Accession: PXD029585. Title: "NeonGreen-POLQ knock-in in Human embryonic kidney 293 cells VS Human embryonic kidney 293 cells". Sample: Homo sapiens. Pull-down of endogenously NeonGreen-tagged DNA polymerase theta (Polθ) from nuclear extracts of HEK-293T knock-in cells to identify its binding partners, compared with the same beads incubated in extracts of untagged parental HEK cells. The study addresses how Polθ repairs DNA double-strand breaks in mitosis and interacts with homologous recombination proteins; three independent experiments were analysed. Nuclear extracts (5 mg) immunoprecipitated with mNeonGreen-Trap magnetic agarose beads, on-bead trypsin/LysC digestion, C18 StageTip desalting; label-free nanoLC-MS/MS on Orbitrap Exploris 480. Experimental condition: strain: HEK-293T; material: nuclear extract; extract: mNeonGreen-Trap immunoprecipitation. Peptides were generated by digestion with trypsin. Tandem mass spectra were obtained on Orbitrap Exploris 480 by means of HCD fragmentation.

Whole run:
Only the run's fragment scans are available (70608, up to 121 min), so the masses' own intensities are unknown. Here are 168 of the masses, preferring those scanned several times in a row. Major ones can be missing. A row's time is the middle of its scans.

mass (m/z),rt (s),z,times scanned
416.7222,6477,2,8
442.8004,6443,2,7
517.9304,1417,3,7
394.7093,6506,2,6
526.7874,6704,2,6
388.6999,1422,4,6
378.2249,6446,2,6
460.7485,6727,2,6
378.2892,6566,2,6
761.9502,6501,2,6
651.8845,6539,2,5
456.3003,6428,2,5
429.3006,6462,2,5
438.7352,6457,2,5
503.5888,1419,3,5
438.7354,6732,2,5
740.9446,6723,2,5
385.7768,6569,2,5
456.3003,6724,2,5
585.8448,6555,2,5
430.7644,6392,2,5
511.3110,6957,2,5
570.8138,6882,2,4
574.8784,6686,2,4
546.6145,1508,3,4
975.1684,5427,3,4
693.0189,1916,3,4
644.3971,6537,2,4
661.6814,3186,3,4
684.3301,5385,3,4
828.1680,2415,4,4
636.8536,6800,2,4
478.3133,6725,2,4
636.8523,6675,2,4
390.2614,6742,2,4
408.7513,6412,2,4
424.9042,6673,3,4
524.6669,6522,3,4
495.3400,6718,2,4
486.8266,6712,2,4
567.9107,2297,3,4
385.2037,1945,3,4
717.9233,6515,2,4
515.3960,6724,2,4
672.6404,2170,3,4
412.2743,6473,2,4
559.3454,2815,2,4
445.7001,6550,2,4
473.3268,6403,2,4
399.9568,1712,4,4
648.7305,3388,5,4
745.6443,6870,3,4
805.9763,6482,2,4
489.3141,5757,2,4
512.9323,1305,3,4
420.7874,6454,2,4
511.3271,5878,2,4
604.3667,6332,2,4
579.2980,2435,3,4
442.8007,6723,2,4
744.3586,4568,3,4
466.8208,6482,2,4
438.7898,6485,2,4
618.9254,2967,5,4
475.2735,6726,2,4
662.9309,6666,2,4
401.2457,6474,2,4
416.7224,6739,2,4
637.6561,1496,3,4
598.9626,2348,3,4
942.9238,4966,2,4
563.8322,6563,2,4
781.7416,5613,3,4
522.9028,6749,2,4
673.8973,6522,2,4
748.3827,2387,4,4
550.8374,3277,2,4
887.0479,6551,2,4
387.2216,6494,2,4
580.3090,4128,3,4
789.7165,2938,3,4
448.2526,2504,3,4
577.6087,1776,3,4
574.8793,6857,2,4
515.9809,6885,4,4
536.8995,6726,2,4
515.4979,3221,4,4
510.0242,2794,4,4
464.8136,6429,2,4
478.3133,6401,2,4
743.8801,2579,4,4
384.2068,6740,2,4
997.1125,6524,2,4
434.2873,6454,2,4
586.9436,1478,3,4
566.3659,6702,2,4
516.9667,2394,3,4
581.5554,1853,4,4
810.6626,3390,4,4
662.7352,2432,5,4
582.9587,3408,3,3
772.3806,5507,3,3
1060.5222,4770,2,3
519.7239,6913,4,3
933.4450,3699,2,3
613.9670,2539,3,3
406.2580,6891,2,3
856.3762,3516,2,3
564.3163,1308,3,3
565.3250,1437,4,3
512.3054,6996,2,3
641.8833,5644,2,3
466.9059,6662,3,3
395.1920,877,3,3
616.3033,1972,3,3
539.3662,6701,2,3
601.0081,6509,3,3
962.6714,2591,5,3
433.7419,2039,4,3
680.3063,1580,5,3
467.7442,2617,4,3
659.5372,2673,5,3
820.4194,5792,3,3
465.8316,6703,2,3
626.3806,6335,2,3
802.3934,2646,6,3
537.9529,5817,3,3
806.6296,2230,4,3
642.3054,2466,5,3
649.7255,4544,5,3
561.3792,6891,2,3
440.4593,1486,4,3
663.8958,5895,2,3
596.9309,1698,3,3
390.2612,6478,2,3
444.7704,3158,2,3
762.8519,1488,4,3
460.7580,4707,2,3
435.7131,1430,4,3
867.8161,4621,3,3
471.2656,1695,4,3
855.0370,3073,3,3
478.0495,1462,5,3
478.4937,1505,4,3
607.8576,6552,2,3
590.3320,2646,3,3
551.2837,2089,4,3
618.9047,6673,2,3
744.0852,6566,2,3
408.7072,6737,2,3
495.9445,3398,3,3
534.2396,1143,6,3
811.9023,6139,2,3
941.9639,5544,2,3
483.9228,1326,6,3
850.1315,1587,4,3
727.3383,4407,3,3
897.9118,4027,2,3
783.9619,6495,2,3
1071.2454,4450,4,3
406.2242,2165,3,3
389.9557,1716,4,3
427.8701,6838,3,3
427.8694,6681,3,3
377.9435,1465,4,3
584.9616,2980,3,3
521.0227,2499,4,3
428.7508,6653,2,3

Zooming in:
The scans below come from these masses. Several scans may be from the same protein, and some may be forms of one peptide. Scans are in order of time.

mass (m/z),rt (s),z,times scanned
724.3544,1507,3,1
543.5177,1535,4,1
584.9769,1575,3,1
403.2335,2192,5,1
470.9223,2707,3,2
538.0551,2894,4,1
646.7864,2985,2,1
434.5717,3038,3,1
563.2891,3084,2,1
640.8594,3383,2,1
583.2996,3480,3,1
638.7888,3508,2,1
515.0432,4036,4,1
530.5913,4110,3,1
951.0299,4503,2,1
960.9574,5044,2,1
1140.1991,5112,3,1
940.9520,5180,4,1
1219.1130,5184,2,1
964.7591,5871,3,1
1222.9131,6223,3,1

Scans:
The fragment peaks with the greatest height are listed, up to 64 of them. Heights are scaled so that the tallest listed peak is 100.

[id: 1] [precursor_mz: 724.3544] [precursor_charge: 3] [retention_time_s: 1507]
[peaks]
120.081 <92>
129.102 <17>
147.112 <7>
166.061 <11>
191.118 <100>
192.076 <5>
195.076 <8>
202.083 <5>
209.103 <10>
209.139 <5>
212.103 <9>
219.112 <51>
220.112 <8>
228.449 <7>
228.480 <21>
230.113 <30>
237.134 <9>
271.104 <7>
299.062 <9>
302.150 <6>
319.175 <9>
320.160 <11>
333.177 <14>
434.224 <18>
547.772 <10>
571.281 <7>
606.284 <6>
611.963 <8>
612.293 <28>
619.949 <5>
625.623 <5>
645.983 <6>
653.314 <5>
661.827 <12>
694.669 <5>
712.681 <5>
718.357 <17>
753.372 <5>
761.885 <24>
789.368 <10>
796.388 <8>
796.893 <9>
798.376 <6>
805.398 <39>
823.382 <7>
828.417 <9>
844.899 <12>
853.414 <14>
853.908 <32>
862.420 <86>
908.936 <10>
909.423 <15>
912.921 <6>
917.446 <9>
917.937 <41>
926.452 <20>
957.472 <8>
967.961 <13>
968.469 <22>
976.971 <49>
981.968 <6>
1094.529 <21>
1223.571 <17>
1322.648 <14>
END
Peak assignments: y1 +K = 147.112; y3 +GE = 333.177; y4 +T = 434.224; y5 +H = 571.281; y7 +RT = 828.417; y8 +E = 957.472; y9 +H = 1094.529; y9(2+) = 547.772; y10 +E = 1223.571; y10(2+) = 612.293; y11 +V = 1322.648; y11(2+) = 661.827; y12(2+) +L = 718.357; y13(2+) +S = 761.885; y14(2+) +S = 805.398; y15(2+) +N = 862.420; y16(2+) +Q = 926.452; y17(2+) +T = 976.971; b2 +AF = 219.112; b3 +T = 320.160; y1-H2O = 129.102; y4-NH3(2+) = 209.103; y11-NH3(2+) = 653.314; y13-NH3(2+) = 753.372; y14-H2O(2+) = 796.388; y14-NH3(2+) = 796.893; y15-H2O(2+) = 853.414; y15-NH3(2+) = 853.908; y16-H2O(2+) = 917.446; y16-NH3(2+) = 917.937; y17-H2O(2+) = 967.961; y17-NH3(2+) = 968.469; b3-H2O = 302.150; a2 = 191.118; internal NS = 202.083; internal TQ-H2O = 212.103; internal TQ = 230.113; immonium F = 120.081
Interpretation: AFTQNSSLVEHERTHTGEK (confidence 0.99)

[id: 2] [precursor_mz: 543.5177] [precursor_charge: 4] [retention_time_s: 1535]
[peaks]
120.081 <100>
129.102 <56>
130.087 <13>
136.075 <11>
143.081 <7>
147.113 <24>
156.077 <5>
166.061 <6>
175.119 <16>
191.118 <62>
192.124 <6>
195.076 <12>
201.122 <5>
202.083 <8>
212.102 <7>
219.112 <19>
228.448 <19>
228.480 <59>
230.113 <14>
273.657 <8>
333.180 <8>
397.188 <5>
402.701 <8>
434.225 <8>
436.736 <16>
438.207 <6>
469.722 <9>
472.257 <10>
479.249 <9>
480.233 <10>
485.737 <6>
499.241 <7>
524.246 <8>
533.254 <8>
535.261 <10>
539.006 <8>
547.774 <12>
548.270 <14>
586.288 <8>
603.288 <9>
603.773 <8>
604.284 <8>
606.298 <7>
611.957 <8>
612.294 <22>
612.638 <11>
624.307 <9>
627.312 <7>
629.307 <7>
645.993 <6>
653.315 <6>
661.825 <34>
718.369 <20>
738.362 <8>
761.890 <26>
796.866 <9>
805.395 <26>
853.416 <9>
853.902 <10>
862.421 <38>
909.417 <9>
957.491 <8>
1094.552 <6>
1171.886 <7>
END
Same neutral mass as scan 1, in a different charge state and at about the same time. Shared peaks include scan 1's y9, y9(2+), y10(2+), y11(2+), y12(2+), y13(2+), y14(2+) and y15(2+).
Peak assignments: y1 +K = 147.113; y3 +GE = 333.180; y4 +T = 434.225; y8 = 957.491; y8(2+) = 479.249; y9 +H = 1094.552; y9(2+) = 547.774; y10(2+) +E = 612.294; y11(2+) +V = 661.825; y12(2+) +L = 718.369; y13(2+) +S = 761.890; y14(2+) +S = 805.395; y15(2+) +N = 862.421; b2 +AF = 219.112; y1-H2O = 129.102; y1-NH3 = 130.087; y10-H2O(2+) = 603.288; y10-NH3(2+) = 603.773; y11-NH3(2+) = 653.315; y15-H2O(2+) = 853.416; y15-NH3(2+) = 853.902; a2 = 191.118; parent-H2O(4+) = 539.006; internal SL = 201.122; internal NS = 202.083; internal TQ-H2O = 212.102; internal TQ = 230.113; immonium F = 120.081
Interpretation: AFTQNSSLVEHERTHTGEK (confidence 0.99)

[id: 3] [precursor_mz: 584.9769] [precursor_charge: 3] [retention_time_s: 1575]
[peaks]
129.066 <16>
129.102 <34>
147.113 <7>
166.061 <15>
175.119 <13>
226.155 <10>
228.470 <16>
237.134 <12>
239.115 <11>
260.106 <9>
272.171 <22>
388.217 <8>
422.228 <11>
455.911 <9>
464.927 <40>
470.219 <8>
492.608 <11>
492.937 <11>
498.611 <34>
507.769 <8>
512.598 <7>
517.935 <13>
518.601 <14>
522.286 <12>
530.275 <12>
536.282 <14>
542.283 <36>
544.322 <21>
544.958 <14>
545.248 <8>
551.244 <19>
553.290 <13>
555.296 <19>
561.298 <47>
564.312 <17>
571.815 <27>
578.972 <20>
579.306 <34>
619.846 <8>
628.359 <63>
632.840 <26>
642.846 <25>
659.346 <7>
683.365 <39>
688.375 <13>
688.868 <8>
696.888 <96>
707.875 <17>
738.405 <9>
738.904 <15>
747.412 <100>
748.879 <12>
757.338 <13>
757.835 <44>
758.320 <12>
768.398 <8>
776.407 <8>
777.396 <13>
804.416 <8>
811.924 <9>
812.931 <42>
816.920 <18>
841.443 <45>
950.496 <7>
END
Peak assignments: y1 +K = 147.113; y4 +PGS = 388.217; y5 +R = 544.322; y6 +D = 659.346; y9(2+) +REV = 522.286; y10(2+) +V = 571.815; y11(2+) +I = 628.359; y12(2+) +H = 696.888; y13(2+) +T = 747.412; y13(3+) = 498.611; y14(2+) +M = 812.931; y15(2+) +G = 841.443; y15(3+) = 561.298; b2 +AG = 129.066; b3 +M = 260.106; y1-H2O = 129.102; y11-NH3(2+) = 619.846; y12-NH3(2+) = 688.375; y13-H2O(2+) = 738.405; y13-NH3(2+) = 738.904; y14-NH3(2+) = 804.416; parent-H2O(3+) = 578.972; parent-NH3(3+) = 579.306; internal TH = 239.115
Interpretation: AGMTHIVREVDRPGSK (confidence 0.99)

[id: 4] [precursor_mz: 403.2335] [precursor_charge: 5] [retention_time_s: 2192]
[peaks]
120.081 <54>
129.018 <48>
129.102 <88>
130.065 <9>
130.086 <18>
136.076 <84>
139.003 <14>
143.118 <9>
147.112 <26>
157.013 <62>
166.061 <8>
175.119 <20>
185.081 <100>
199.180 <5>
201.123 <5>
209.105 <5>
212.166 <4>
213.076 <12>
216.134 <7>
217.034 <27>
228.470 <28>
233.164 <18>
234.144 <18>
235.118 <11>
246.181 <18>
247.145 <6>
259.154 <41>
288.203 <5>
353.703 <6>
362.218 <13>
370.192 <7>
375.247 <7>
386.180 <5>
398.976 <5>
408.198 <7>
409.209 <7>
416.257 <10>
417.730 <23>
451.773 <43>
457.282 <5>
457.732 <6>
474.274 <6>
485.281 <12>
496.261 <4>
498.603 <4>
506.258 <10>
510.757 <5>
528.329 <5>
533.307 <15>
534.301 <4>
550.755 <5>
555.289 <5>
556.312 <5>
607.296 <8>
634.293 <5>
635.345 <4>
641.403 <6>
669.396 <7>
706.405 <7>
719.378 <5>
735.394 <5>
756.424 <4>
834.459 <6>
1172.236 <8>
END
Peak assignments: y1 +K = 147.112; y2 +S = 234.144; y7(2+) = 416.257; y8(2+) +A = 451.773; y9(2+) +Y = 533.307; b8 = 706.405; b8(2+) = 353.703; b9 +Q = 834.459; b9(2+) = 417.730; b10(2+) +I = 474.274; y1-H2O = 129.102; y1-NH3 = 130.086; y2-H2O = 216.134; internal IRQS = 485.281; immonium Y = 136.076
Interpretation: VKGGGHVAQIYAIRQSISK (confidence 0.90)

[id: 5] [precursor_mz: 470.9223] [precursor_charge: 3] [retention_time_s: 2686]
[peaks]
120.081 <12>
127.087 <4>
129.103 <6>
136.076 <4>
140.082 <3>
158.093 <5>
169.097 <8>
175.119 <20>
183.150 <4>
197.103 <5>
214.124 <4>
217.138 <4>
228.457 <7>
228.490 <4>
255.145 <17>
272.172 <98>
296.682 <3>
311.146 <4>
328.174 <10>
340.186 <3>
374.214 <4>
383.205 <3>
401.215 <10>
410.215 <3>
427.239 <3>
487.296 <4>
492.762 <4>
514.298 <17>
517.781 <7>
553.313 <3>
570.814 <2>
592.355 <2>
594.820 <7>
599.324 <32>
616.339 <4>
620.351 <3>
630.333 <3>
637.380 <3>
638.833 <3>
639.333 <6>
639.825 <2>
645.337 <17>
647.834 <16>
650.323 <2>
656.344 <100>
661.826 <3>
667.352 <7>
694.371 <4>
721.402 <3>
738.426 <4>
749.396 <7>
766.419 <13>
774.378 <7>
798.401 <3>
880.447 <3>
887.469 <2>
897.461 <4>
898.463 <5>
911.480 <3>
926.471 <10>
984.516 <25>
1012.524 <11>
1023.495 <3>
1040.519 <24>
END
Peak assignments: y1 +R = 175.119; y2 +P = 272.172; y3 +E = 401.215; y4 +I = 514.298; y5 +M = 645.337; y6 +E = 774.378; y7 +L = 887.469; y8 +P = 984.516; y8(2+) = 492.762; y9(2+) +R = 570.814; y10(2+) +G = 599.324; y11(2+) +N = 656.344; b4 = 427.239; b4(2+) = 214.124; b6 +PL = 637.380; b7 +E = 766.419; b8 +M = 897.461; y1-NH3 = 158.093; y2-NH3 = 255.145; y3-H2O = 383.205; y11-NH3(2+) = 647.834; b4-NH3 = 410.215; b6-NH3 = 620.351; b7-NH3 = 749.396; a7 = 738.426; internal NGR = 328.174; internal PLE = 340.186
Interpretation: VNGRPLEMIEPR (confidence 0.99)

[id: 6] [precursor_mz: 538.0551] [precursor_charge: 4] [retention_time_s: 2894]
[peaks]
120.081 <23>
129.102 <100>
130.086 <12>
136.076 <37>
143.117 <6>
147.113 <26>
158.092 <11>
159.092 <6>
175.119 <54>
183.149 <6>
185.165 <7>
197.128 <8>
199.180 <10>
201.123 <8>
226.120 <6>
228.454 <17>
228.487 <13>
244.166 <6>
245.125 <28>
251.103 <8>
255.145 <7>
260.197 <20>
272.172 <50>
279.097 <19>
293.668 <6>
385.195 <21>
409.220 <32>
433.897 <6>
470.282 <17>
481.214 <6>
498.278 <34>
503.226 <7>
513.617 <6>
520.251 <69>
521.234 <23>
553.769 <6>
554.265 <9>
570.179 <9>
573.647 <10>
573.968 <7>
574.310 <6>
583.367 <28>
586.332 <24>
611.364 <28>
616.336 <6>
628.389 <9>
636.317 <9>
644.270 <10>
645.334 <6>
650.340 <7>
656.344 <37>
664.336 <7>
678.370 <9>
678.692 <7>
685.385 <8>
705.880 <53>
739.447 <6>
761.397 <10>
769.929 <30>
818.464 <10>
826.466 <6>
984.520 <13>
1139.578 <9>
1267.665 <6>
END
Against scan 5, the neutral mass is about 738.45 Da heavier. The peaks in common include that scan's y1, y2, y5, y8 and y11(2+).
Peak assignments: y1 +R = 175.119; y2 +P = 272.172; y5 +MIE = 645.334; y8 +PLE = 984.520; y11(2+) +NGR = 656.344; y12(2+) +V = 705.880; y13(2+) +K = 769.929; y13(3+) = 513.617; y14(2+) +I = 826.466; b4 = 385.195; b5 +L = 498.278; b6 +I = 611.364; b15(2+) = 818.464; y1-NH3 = 158.092; y2-NH3 = 255.145; a5 = 470.282; a6 = 583.367
Interpretation: RGNGLIKVNGRPLEMIEPR (confidence 0.99)

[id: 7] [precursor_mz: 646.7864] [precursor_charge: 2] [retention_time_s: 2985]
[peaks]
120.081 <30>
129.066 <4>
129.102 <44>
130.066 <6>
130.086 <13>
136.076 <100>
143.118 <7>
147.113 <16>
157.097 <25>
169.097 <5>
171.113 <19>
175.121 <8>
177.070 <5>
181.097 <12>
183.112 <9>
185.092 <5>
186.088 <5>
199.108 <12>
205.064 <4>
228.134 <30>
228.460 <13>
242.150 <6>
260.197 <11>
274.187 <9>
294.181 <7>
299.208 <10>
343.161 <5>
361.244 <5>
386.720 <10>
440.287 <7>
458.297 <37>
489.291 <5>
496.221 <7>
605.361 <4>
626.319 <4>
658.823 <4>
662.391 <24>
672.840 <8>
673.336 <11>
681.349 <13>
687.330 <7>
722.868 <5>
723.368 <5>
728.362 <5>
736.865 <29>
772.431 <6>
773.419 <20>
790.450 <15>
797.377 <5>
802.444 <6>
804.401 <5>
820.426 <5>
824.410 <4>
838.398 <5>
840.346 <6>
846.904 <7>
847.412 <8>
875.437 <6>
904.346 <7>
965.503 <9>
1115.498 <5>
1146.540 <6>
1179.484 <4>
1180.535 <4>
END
Peak assignments: y1 +K = 147.113; y8 = 904.346; y11 +GAF = 1179.484; b2 +IG = 171.113; b3 +A = 242.150; y1-H2O = 129.102; y1-NH3 = 130.086; a2 = 143.118; immonium F = 120.081; immonium Y = 136.076
Interpretation: IGAFGYM(ox)ECSAK (confidence 0.90)
Further peaks fit a co-eluting peptide: VGAVDADKHHSLGGQYGVQGFPTIK [z=4] - b2 = 157.097; b3 = 228.134; y2 = 260.197; y3 = 361.244; y4 = 458.297; y5 = 605.361; y6 = 662.391; y7 = 790.450

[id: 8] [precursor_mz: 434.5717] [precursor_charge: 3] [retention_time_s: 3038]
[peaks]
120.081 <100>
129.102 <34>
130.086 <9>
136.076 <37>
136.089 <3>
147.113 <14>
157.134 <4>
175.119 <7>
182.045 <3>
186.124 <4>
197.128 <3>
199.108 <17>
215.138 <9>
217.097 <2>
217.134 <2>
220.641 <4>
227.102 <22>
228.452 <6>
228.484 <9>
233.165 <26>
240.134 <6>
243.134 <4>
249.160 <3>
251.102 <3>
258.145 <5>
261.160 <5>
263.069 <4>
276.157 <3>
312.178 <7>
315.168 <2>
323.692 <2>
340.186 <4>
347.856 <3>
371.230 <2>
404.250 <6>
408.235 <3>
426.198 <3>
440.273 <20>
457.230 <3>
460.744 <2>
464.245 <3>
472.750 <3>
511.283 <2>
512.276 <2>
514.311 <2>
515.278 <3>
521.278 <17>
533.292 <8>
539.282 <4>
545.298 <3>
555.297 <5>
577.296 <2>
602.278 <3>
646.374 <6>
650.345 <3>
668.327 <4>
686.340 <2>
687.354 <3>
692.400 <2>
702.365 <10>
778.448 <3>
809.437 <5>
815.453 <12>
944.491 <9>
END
Peak assignments: y1 +K = 147.113; y3 +HR = 440.273; y3(2+) = 220.641; y4 +D = 555.297; y5 +F = 702.365; y6 +L = 815.453; y7 +E = 944.491; y7(2+) = 472.750; y8(2+) +P = 521.278; y8(3+) = 347.856; b2 +LF = 261.160; y1-H2O = 129.102; y1-NH3 = 130.086; y8-H2O(2+) = 512.276; a2 = 233.165; internal PE-CO = 199.108; internal PE = 227.102; internal PEL = 340.186; internal PELFD = 602.278; immonium F = 120.081
Interpretation: LFPELFDHRK (confidence 0.99)
Further peaks fit a co-eluting peptide: LEGKELEEYLEKEK [z=4] - b2 = 243.134; y2 = 276.157; y3 = 404.250; y4 = 533.292; y5 = 646.374; y6 = 809.437

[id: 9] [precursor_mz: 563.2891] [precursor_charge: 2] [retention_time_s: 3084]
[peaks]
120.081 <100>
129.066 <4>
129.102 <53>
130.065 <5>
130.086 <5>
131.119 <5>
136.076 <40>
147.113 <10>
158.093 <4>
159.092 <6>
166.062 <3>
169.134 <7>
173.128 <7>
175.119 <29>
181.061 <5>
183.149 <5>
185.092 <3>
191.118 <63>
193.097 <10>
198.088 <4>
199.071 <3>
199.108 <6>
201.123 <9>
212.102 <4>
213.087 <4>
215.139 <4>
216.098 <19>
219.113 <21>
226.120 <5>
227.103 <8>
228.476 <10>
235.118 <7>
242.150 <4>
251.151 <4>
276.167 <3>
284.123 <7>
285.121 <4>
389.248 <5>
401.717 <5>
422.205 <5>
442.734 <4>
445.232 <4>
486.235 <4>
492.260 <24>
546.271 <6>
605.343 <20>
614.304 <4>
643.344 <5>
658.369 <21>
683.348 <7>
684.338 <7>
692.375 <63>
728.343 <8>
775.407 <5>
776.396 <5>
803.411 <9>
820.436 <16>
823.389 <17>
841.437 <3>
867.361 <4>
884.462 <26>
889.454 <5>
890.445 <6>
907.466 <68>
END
Peak assignments: y1 +R = 175.119; y2 +T = 276.167; y3 +L = 389.248; y4 +C = 492.260; y5 +I = 605.343; y6 +S = 692.375; y7 +Q = 820.436; y8 +S = 907.466; b2 +AF = 219.113; y1-NH3 = 158.093; y7-NH3 = 803.411; y7-H2O(2+) = 401.717; y8-H2O = 889.454; y8-NH3 = 890.445; y8-H2O(2+) = 445.232; a2 = 191.118; internal SI-CO = 173.128; internal SQ-H2O = 198.088; internal SI = 201.123; internal LT = 215.139; internal SQ = 216.098; immonium F = 120.081
Interpretation: AFSQSICLTR (confidence 0.99)

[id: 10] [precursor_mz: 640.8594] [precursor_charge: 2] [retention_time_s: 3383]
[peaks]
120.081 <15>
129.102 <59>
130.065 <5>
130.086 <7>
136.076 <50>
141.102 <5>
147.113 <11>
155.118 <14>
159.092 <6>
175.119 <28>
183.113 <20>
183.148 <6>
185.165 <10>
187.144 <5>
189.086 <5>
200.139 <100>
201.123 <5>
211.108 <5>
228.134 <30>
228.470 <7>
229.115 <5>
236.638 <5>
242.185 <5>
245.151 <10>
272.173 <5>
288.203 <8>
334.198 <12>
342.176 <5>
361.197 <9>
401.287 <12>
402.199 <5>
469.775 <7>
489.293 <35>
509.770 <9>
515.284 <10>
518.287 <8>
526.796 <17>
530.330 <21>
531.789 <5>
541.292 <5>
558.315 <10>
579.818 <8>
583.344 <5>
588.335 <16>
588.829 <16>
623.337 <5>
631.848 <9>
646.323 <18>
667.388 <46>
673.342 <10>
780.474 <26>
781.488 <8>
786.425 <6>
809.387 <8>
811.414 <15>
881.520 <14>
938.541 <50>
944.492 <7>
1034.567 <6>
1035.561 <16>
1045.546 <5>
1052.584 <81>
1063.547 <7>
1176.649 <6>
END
Peak assignments: y1 +R = 175.119; y2 +L = 288.203; y3 +L = 401.287; y4 +E = 530.330; y5 +H = 667.388; y5(2+) = 334.198; y6 +L = 780.474; y7 +T = 881.520; y8 +G = 938.541; y8(2+) = 469.775; y9 +N = 1052.584; y9(2+) = 526.796; b2 +NL = 228.134; b3 +N = 342.176; y9-H2O = 1034.567; y9-NH3 = 1035.561; y9-NH3(2+) = 518.287; b2-NH3 = 211.108; a2 = 200.139; parent-NH3(2+) = 631.848
Interpretation: NLNGTLHELLR with an M+1 precursor (confidence 0.90)

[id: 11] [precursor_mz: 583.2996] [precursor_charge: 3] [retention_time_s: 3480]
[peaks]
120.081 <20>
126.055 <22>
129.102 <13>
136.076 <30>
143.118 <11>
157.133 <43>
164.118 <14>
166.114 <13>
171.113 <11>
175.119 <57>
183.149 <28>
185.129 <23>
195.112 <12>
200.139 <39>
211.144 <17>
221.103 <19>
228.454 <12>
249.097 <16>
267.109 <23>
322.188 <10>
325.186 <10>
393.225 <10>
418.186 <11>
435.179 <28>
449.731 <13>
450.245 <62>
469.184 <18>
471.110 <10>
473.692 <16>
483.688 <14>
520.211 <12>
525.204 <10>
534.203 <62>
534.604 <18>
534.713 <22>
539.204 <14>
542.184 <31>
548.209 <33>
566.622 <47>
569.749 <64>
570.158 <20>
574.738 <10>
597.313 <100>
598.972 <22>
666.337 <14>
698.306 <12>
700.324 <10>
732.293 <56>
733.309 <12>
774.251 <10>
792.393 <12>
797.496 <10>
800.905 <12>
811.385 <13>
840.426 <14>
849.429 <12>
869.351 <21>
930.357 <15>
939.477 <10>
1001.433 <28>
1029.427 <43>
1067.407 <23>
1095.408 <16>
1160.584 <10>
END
Peak assignments: y7 = 811.385; y8 +K = 939.477; b2 +AL = 185.129; y1-H2O = 129.102; b7-NH3 = 792.393; a2 = 157.133; immonium Y = 136.076
Interpretation: ALVAYYQKYVDEASK (confidence 0.60)

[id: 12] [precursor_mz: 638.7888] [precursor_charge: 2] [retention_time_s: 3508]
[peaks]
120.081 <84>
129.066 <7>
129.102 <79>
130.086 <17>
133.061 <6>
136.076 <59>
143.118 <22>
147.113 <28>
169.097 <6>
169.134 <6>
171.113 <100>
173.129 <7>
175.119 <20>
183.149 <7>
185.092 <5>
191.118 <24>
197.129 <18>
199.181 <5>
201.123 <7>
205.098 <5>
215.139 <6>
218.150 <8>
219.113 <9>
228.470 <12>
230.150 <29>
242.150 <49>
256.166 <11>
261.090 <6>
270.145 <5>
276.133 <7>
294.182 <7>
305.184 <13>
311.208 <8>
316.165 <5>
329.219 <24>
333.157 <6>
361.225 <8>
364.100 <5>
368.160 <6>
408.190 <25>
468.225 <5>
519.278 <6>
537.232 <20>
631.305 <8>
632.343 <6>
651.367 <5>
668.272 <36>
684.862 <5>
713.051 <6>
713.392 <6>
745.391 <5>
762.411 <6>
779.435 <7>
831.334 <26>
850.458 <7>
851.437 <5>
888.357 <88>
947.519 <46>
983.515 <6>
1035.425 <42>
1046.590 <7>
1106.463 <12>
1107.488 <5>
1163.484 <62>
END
Relative to scan 7, the neutral mass is about 16.00 Da lighter. The peaks in common include scan 7's b2, b3 and y1. Moved by the same mass: that scan's y8 to 888.357, y11 to 1163.484.
Peak assignments: y1 +K = 147.113; y2 +A = 218.150; y3 +S = 305.184; y4 +C = 408.190; y5 +E = 537.232; y6 +M = 668.272; y7 +Y = 831.334; y8 +G = 888.357; y9 +F = 1035.425; y10 +A = 1106.463; y11 +G = 1163.484; b2 +IG = 171.113; b3 +A = 242.150; y1-H2O = 129.102; y1-NH3 = 130.086; y2-NH3 = 201.123; a2 = 143.118; internal GA = 129.066; internal AF-CO = 191.118; internal FG = 205.098; internal AF = 219.113; internal ME = 261.090; internal GAF = 276.133; internal GAFG = 333.157; internal MEC = 364.100; internal FGY = 368.160; immonium F = 120.081; immonium Y = 136.076
Interpretation: IGAFGYMECSAK (confidence 0.99)

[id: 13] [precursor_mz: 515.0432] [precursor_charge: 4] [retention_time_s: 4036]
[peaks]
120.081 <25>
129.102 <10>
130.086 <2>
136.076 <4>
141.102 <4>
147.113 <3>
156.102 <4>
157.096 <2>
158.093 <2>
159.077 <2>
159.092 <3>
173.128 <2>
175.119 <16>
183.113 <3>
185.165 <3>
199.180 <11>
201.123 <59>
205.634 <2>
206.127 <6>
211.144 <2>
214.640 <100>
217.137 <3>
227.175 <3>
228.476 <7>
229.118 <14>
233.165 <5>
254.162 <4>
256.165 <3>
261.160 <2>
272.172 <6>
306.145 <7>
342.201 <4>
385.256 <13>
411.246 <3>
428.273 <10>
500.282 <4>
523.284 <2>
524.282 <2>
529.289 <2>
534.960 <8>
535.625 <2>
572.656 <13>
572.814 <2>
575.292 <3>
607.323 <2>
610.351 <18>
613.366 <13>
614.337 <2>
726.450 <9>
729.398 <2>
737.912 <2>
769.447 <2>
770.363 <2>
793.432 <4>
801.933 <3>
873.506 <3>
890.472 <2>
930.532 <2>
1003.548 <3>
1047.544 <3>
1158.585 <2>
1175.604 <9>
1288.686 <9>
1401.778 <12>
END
Peak assignments: y1 +R = 175.119; y3 +PR = 428.273; y3(2+) = 214.640; y5 +AD = 614.337; y12(2+) = 737.912; y13(2+) +Q = 801.933; y13(3+) = 534.960; y14(3+) +I = 572.656; y15(3+) +L = 610.351; b2 +DI = 229.118; b3 +L = 342.201; y1-NH3 = 158.093; y3-NH3 = 411.246; y3-NH3(2+) = 206.127; y12-NH3(2+) = 729.398; y13-NH3(2+) = 793.432; a2 = 201.123; internal IL-CO = 199.180; internal IL = 227.175; internal PR = 254.162; immonium Y = 136.076
Interpretation: DILIQYDRTLLVADPRR (confidence 0.90)

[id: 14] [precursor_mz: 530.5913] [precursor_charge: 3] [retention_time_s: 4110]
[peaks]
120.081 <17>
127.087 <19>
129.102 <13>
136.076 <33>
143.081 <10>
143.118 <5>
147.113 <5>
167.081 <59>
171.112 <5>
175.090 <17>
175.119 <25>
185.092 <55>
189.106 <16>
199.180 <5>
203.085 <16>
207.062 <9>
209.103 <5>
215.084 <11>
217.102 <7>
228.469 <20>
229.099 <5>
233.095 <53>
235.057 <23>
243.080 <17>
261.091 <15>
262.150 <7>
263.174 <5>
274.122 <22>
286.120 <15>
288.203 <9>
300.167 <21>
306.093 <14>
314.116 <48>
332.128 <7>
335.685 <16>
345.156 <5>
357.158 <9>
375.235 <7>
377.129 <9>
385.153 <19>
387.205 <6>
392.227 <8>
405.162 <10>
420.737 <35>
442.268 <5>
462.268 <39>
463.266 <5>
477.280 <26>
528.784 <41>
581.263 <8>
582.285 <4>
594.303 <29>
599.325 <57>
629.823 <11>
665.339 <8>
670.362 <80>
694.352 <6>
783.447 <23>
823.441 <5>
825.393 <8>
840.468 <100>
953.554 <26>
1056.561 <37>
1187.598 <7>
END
Peak assignments: y1 +R = 175.119; y2 +S = 262.150; y3 +L = 375.235; y4 +S = 462.268; y5 +H = 599.325; y5(2+) = 300.167; y6 +A = 670.362; y6(2+) = 335.685; y7 +L = 783.447; y7(2+) = 392.227; y8 +G = 840.468; y8(2+) = 420.737; y9 +L = 953.554; y9(2+) = 477.280; y10 +C = 1056.561; y10(2+) = 528.784; y11 +M = 1187.598; y11(2+) = 594.303; y12(2+) +A = 629.823; y13(2+) +A = 665.339; b2 +EM = 261.091; b3 +A = 332.128; y8-NH3 = 823.441; b2-H2O = 243.080; b3-H2O = 314.116; b4-H2O = 385.153; a2 = 233.095; internal AA = 143.081; internal LG-CO = 143.118; internal LG = 171.112; internal MA-CO = 175.090; internal CL-CO = 189.106; internal MA = 203.085; internal MC-CO = 207.062; internal AH = 209.103; internal CL = 217.102; internal MC = 235.057; internal MAA = 274.122; internal AMC = 306.093; internal AAMC = 377.129; internal CLGL = 387.205; internal MAAM = 405.162
Interpretation: EMAAMCLGLAHSLSR (confidence 0.99)

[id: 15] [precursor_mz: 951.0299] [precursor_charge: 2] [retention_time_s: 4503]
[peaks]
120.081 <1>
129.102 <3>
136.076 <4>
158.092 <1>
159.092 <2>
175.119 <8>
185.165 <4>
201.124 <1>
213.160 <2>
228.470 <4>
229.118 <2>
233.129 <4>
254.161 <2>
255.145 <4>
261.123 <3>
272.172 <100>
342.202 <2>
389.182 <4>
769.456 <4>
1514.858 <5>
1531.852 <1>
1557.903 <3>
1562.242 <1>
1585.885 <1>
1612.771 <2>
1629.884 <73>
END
Relative to scan 13, this peptide measures about 156.10 Da lighter. Recurring here: scan 13's b2, b3 and y1. Moved by the same mass: that scan's y3 to 272.172 (y2 here).
Peak assignments: y1 +R = 175.119; y2 +P = 272.172; b2 +DI = 229.118; b3 +L = 342.202; b13 = 1514.858; b14 +D = 1629.884; y1-NH3 = 158.092; y2-H2O = 254.161; y2-NH3 = 255.145; a2 = 201.124; internal LV-CO = 185.165; internal LV = 213.160; immonium Y = 136.076
Interpretation: DILIQYDRTLLVADPR (confidence 0.90)

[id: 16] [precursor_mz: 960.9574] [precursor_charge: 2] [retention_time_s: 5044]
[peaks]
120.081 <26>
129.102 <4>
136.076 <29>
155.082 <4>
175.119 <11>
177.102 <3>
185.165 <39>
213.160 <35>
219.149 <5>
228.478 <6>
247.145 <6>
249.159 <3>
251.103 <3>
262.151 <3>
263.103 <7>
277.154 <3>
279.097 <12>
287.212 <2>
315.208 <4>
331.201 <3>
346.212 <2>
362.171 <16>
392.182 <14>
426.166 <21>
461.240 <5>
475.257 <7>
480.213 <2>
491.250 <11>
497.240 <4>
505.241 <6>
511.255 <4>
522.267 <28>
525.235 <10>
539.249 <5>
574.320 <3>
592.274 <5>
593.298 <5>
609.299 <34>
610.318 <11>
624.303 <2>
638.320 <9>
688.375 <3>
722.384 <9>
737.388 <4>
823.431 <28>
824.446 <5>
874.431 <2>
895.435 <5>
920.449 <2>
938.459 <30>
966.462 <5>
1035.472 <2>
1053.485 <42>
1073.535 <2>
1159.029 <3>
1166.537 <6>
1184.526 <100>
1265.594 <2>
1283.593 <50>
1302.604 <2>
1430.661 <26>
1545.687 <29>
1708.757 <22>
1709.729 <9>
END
Peak assignments: y1 +R = 175.119; y2 +S = 262.151; y4 +PY = 522.267; y5 +S = 609.299; y6 +I = 722.384; y7 +T = 823.431; y8 +D = 938.459; y9 +D = 1053.485; y10 +M = 1184.526; y11 +V = 1283.593; y12 +F = 1430.661; y13 +D = 1545.687; y14 +Y = 1708.757; b2 +VL = 213.160; b4 +YD = 491.250; b5 +F = 638.320; b6 +V = 737.388; y4-NH3 = 505.241; y5-NH3 = 592.274; y8-H2O = 920.449; y9-H2O = 1035.472; y11-H2O = 1265.594; a2 = 185.165; internal FV-CO = 219.149; internal FV = 247.145; internal LY-CO = 249.159; internal YS = 251.103; internal DF = 263.103; internal LY = 277.154; internal YD = 279.097; internal DFV = 362.171; internal LYD = 392.182; internal YDF = 426.166; internal ISPY = 461.240; internal YDFV = 525.235; internal LYDF = 539.249; immonium F = 120.081; immonium Y = 136.076
Interpretation: VLYDFVMDDTISPYSR (confidence 0.99)

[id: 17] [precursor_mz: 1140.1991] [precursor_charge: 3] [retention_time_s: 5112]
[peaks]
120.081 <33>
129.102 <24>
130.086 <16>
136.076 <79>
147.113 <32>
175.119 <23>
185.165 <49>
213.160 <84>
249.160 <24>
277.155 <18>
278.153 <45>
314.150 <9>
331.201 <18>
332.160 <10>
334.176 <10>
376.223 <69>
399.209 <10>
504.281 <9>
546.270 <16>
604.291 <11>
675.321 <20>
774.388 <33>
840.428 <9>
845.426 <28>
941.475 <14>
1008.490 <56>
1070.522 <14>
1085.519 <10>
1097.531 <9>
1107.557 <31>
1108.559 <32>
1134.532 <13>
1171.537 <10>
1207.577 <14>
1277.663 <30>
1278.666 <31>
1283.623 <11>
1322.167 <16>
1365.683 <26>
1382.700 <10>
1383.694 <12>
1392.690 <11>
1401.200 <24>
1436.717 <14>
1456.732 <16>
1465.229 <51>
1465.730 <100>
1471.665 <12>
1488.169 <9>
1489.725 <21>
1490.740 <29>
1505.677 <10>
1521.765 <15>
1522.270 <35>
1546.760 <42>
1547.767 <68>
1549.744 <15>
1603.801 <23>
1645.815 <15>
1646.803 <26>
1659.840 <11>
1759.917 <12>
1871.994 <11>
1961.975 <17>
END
Peak assignments: y1 +K = 147.113; y2 +M = 278.153; y7 = 840.428; y8 +T = 941.475; y9 +E = 1070.522; y10 +H = 1207.577; y10(2+) = 604.291; y1-H2O = 129.102; y1-NH3 = 130.086; b27-H2O(2+) = 1505.677; immonium F = 120.081
Interpretation: FRCPEALFQPSFLGM(ox)ES(-h2o)CGIHETTFNSIMK (confidence 0.10) / FRCPEALFQPS(-h2o)FLGM(ox)ESCGIHETTFNSIMK (confidence 0.10) / FRCPE(-h2o)ALFQPSFLGM(ox)ESCGIHETTFNSIMK (confidence 0.10) / FRCPEALFQPSFLGM(ox)E(-h2o)SCGIHETTFNSIMK (confidence 0.10)
Same sequence; the site is what is uncertain.

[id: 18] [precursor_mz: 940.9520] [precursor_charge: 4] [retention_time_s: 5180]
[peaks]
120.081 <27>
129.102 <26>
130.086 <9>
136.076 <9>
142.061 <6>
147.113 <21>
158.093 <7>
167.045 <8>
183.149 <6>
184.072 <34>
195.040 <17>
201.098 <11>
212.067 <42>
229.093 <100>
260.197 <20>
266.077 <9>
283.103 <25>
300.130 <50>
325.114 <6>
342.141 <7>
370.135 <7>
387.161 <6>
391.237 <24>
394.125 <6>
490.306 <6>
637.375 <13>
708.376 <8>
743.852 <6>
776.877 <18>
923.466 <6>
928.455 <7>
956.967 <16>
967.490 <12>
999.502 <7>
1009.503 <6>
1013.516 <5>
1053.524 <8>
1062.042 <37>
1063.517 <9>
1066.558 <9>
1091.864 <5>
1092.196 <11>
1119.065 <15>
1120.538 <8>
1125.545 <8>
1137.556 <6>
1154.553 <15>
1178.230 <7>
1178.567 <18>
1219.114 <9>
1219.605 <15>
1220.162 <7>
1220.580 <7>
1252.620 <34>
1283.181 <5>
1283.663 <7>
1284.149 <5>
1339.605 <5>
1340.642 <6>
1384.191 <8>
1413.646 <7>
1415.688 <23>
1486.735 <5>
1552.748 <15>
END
Peak assignments: y1 +K = 147.113; y2 +L = 260.197; y3 +M = 391.237; y4 +V = 490.306; y5 +F = 637.375; y8 +TND = 967.490; y9 +V = 1066.558; y11 +GE = 1252.620; y12 +Y = 1415.688; y13 +H = 1552.748; y13(2+) = 776.877; y16(2+) +GFV = 928.455; y17(2+) +G = 956.967; y18(2+) +L = 1013.516; y19(2+) +P = 1062.042; y20(2+) +N = 1119.065; y22(2+) +SI = 1219.114; y25(2+) +SDK = 1384.191; y28(3+) +YDL = 1053.524; y29(3+) +D = 1091.864; y30(3+) +T = 1125.545; y31(3+) +S = 1154.553; y32(3+) +A = 1178.230; b2 +NN = 229.093; b3 +A = 300.130; b4 +S = 387.161; y1-H2O = 129.102; y1-NH3 = 130.086; y10-NH3 = 1178.567; b2-NH3 = 212.067; b3-NH3 = 283.103; b4-NH3 = 370.135; b25-NH3(2+) = 1339.605; a2 = 201.098; internal DYD = 394.125; immonium F = 120.081; immonium Y = 136.076; y29(3+) isotope = 1092.196; y22(2+) isotope = 1219.605
Interpretation: NNASTDYDLSDKSINPLGGFVHYGEVTNDFVMLK (confidence 0.99)

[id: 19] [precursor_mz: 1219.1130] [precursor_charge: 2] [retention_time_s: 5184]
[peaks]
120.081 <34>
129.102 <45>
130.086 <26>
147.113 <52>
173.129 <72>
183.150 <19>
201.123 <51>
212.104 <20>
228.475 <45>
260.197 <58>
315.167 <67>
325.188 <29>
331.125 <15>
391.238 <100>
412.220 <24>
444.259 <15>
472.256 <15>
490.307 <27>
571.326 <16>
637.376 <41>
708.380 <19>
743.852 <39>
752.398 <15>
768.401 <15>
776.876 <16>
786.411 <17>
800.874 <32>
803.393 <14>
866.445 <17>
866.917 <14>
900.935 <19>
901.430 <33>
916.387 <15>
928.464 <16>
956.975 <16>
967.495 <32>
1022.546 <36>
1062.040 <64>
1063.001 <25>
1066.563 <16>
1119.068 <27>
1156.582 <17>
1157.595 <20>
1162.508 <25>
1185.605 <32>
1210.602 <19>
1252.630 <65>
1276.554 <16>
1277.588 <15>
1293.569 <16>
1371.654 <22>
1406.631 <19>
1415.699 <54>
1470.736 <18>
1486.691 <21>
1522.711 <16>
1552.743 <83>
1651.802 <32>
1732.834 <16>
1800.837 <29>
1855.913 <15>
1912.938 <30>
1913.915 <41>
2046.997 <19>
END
Against scan 18, the neutral mass is about 1323.57 Da lighter. Recurring here: scan 18's y11, y12, y13, y13(2+), y16(2+), y17(2+), y19(2+) and y20(2+).
Peak assignments: y1 +K = 147.113; y2 +L = 260.197; y3 +M = 391.238; y4 +V = 490.307; y5 +F = 637.376; y6 +D = 752.398; y7 +N = 866.445; y8 +T = 967.495; y9 +V = 1066.563; y11 +GE = 1252.630; y12 +Y = 1415.699; y13 +H = 1552.743; y13(2+) = 776.876; y14 +V = 1651.802; y16 +GF = 1855.913; y16(2+) = 928.464; y17 +G = 1912.938; y17(2+) = 956.975; y19(2+) +PL = 1062.040; y20(2+) +N = 1119.068; b2 +SI = 201.123; b3 +N = 315.167; b4 +P = 412.220; b8 = 786.411; b10 +VH = 1022.546; b11 +Y = 1185.605; b13 +GE = 1371.654; b14 +V = 1470.736; b17 +TND = 1800.837; b17(2+) = 900.935; b19 +FV = 2046.997; y1-H2O = 129.102; y1-NH3 = 130.086; b8-H2O = 768.401; a2 = 173.129; parent-NH3(2+) = 1210.602; internal NP = 212.104; internal INP = 325.188; internal TND = 331.125; internal PLGGF = 472.256; internal PLGGFV = 571.326; immonium F = 120.081; b17(2+) isotope = 901.430
Interpretation: SINPLGGFVHYGEVTNDFVMLK (confidence 0.99)

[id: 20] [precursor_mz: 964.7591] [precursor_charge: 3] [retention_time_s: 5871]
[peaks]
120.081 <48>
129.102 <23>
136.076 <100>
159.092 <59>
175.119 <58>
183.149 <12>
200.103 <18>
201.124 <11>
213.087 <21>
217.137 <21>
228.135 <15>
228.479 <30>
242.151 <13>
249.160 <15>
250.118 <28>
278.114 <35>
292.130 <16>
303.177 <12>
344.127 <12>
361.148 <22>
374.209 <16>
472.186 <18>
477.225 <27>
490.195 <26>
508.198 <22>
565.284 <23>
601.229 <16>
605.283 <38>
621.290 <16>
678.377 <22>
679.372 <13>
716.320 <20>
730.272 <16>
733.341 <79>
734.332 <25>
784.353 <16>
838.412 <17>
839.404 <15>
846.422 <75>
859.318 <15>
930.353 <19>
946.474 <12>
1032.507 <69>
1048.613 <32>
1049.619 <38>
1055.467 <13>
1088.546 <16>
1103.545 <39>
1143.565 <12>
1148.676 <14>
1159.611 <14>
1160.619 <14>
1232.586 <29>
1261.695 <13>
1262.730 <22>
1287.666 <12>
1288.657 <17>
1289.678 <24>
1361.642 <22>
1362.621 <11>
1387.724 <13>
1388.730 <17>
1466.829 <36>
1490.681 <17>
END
Peak assignments: y1 +R = 175.119; y2 +Q = 303.177; y4 +CA = 477.225; y5 +Q = 605.283; y6 +Q = 733.341; y7 +L = 846.422; y8 +W = 1032.507; y9 +A = 1103.545; y10 +E = 1232.586; y11 +E = 1361.642; y12 +E = 1490.681; b2 +NY = 278.114; b5 +TEI = 621.290; b6 +Y = 784.353; y6-NH3 = 716.320; b3-H2O = 361.148; b4-H2O = 490.195; a2 = 250.118; internal AQ = 200.103; internal PD = 213.087; internal LQ = 242.151; internal PDM = 344.127; internal PDMQ = 472.186; internal PDMQE = 601.229; internal PDMQEE = 730.272; immonium F = 120.081; immonium Y = 136.076; immonium W = 159.092
Interpretation: NYTEIYFPDMQEEEAWLQQCAQR (confidence 0.99)

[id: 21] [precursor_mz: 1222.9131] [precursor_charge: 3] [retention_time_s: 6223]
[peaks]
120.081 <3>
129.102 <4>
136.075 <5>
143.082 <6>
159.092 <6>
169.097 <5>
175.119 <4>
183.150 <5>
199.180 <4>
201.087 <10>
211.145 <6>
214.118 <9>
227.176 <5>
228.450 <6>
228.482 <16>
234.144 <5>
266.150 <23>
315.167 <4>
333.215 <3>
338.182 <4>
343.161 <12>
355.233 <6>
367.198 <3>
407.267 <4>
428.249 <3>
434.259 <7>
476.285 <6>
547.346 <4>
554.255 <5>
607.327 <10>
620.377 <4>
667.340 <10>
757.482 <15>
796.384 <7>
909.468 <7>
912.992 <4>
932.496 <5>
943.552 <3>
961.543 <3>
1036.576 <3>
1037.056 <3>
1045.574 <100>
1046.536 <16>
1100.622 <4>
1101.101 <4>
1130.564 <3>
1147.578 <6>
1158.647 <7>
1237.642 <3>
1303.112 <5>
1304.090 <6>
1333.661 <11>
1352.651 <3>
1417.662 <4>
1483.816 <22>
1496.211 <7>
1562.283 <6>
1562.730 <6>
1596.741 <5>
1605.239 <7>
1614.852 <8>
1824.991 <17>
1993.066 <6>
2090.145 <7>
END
Peak assignments: y1 +R = 175.119; y2 +Y = 338.182; y4 +SE = 554.255; y5 +I = 667.340; y6 +E = 796.384; y7 +I = 909.468; y10 +TQV = 1237.642; y27(2+) = 1562.730; b2 +AA = 143.082; b3 +A = 214.118; b4 +E = 343.161; a4 = 315.167; immonium Y = 136.075
Interpretation: AAAEISMGTEVSEEDICNILHLCTQVIEISEYR (confidence 0.90)

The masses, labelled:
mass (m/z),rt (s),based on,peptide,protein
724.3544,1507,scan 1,AFTQNSSLVEHERTHTGEK,ZNF501
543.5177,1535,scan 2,AFTQNSSLVEHERTHTGEK,ZNF501
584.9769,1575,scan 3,AGMTHIVREVDRPGSK,RPL3
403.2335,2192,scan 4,VKGGGHVAQIYAIRQSISK,RPS16
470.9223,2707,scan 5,VNGRPLEMIEPR,RPS16
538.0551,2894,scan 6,RGNGLIKVNGRPLEMIEPR,RPS16
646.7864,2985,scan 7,IGAFGYM(ox)ECSAK,RHOA
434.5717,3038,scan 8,LFPELFDHRK,BEND3
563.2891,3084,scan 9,AFSQSICLTR,ZNF501
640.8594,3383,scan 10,NLNGTLHELLR with an M+1 precursor,ALDH18A1
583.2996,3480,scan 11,ALVAYYQKYVDEASK (uncertain),"RPS16, if the peptide is right"
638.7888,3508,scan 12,IGAFGYMECSAK,RHOA
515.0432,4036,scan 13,DILIQYDRTLLVADPRR,RPS16
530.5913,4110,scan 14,EMAAMCLGLAHSLSR,NOP58
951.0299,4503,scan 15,DILIQYDRTLLVADPR,RPS16
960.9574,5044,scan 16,VLYDFVMDDTISPYSR,DEGS1
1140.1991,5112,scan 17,FRCPEALFQPSFLGM(ox)ES(-h2o)CGIHETTFNSIMK (only a guess),"ACTG1 (or a close relative), if the peptide is right"
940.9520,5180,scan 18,NNASTDYDLSDKSINPLGGFVHYGEVTNDFVMLK,RPL3
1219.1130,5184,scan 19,SINPLGGFVHYGEVTNDFVMLK,RPL3
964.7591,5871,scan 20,NYTEIYFPDMQEEEAWLQQCAQR,BEND3
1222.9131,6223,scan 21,AAAEISMGTEVSEEDICNILHLCTQVIEISEYR,NOP58

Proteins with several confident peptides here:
- Scans 1, 2 and 9: 2 peptides of Zinc finger protein 501 (ZNF501, Q96CX3). These scans cover residues 142-151 and 198-216 of its 271 residues.
- Scans 3, 18 and 19: 3 peptides of Large ribosomal subunit protein uL3 (RPL3, P39023). These scans cover residues 51-66 and 301-334 of its 403 residues.
- Scans 4, 5, 6, 13 and 15: 5 peptides of Small ribosomal subunit protein uS9 (RPS16, P62249). These scans cover residues 27-45, 72-90 and 110-126 of its 146 residues. Scan 11 may belong here too.
- Scans 8 and 20: 2 peptides of BEN domain-containing protein 3 (BEND3, Q5T5X7). These scans cover residues 418-427 and 453-475 of its 828 residues.
- Scans 14 and 21: 2 peptides of Nucleolar protein 58 (NOP58, Q9Y2X3). These scans cover residues 134-148 and 236-268 of its 529 residues.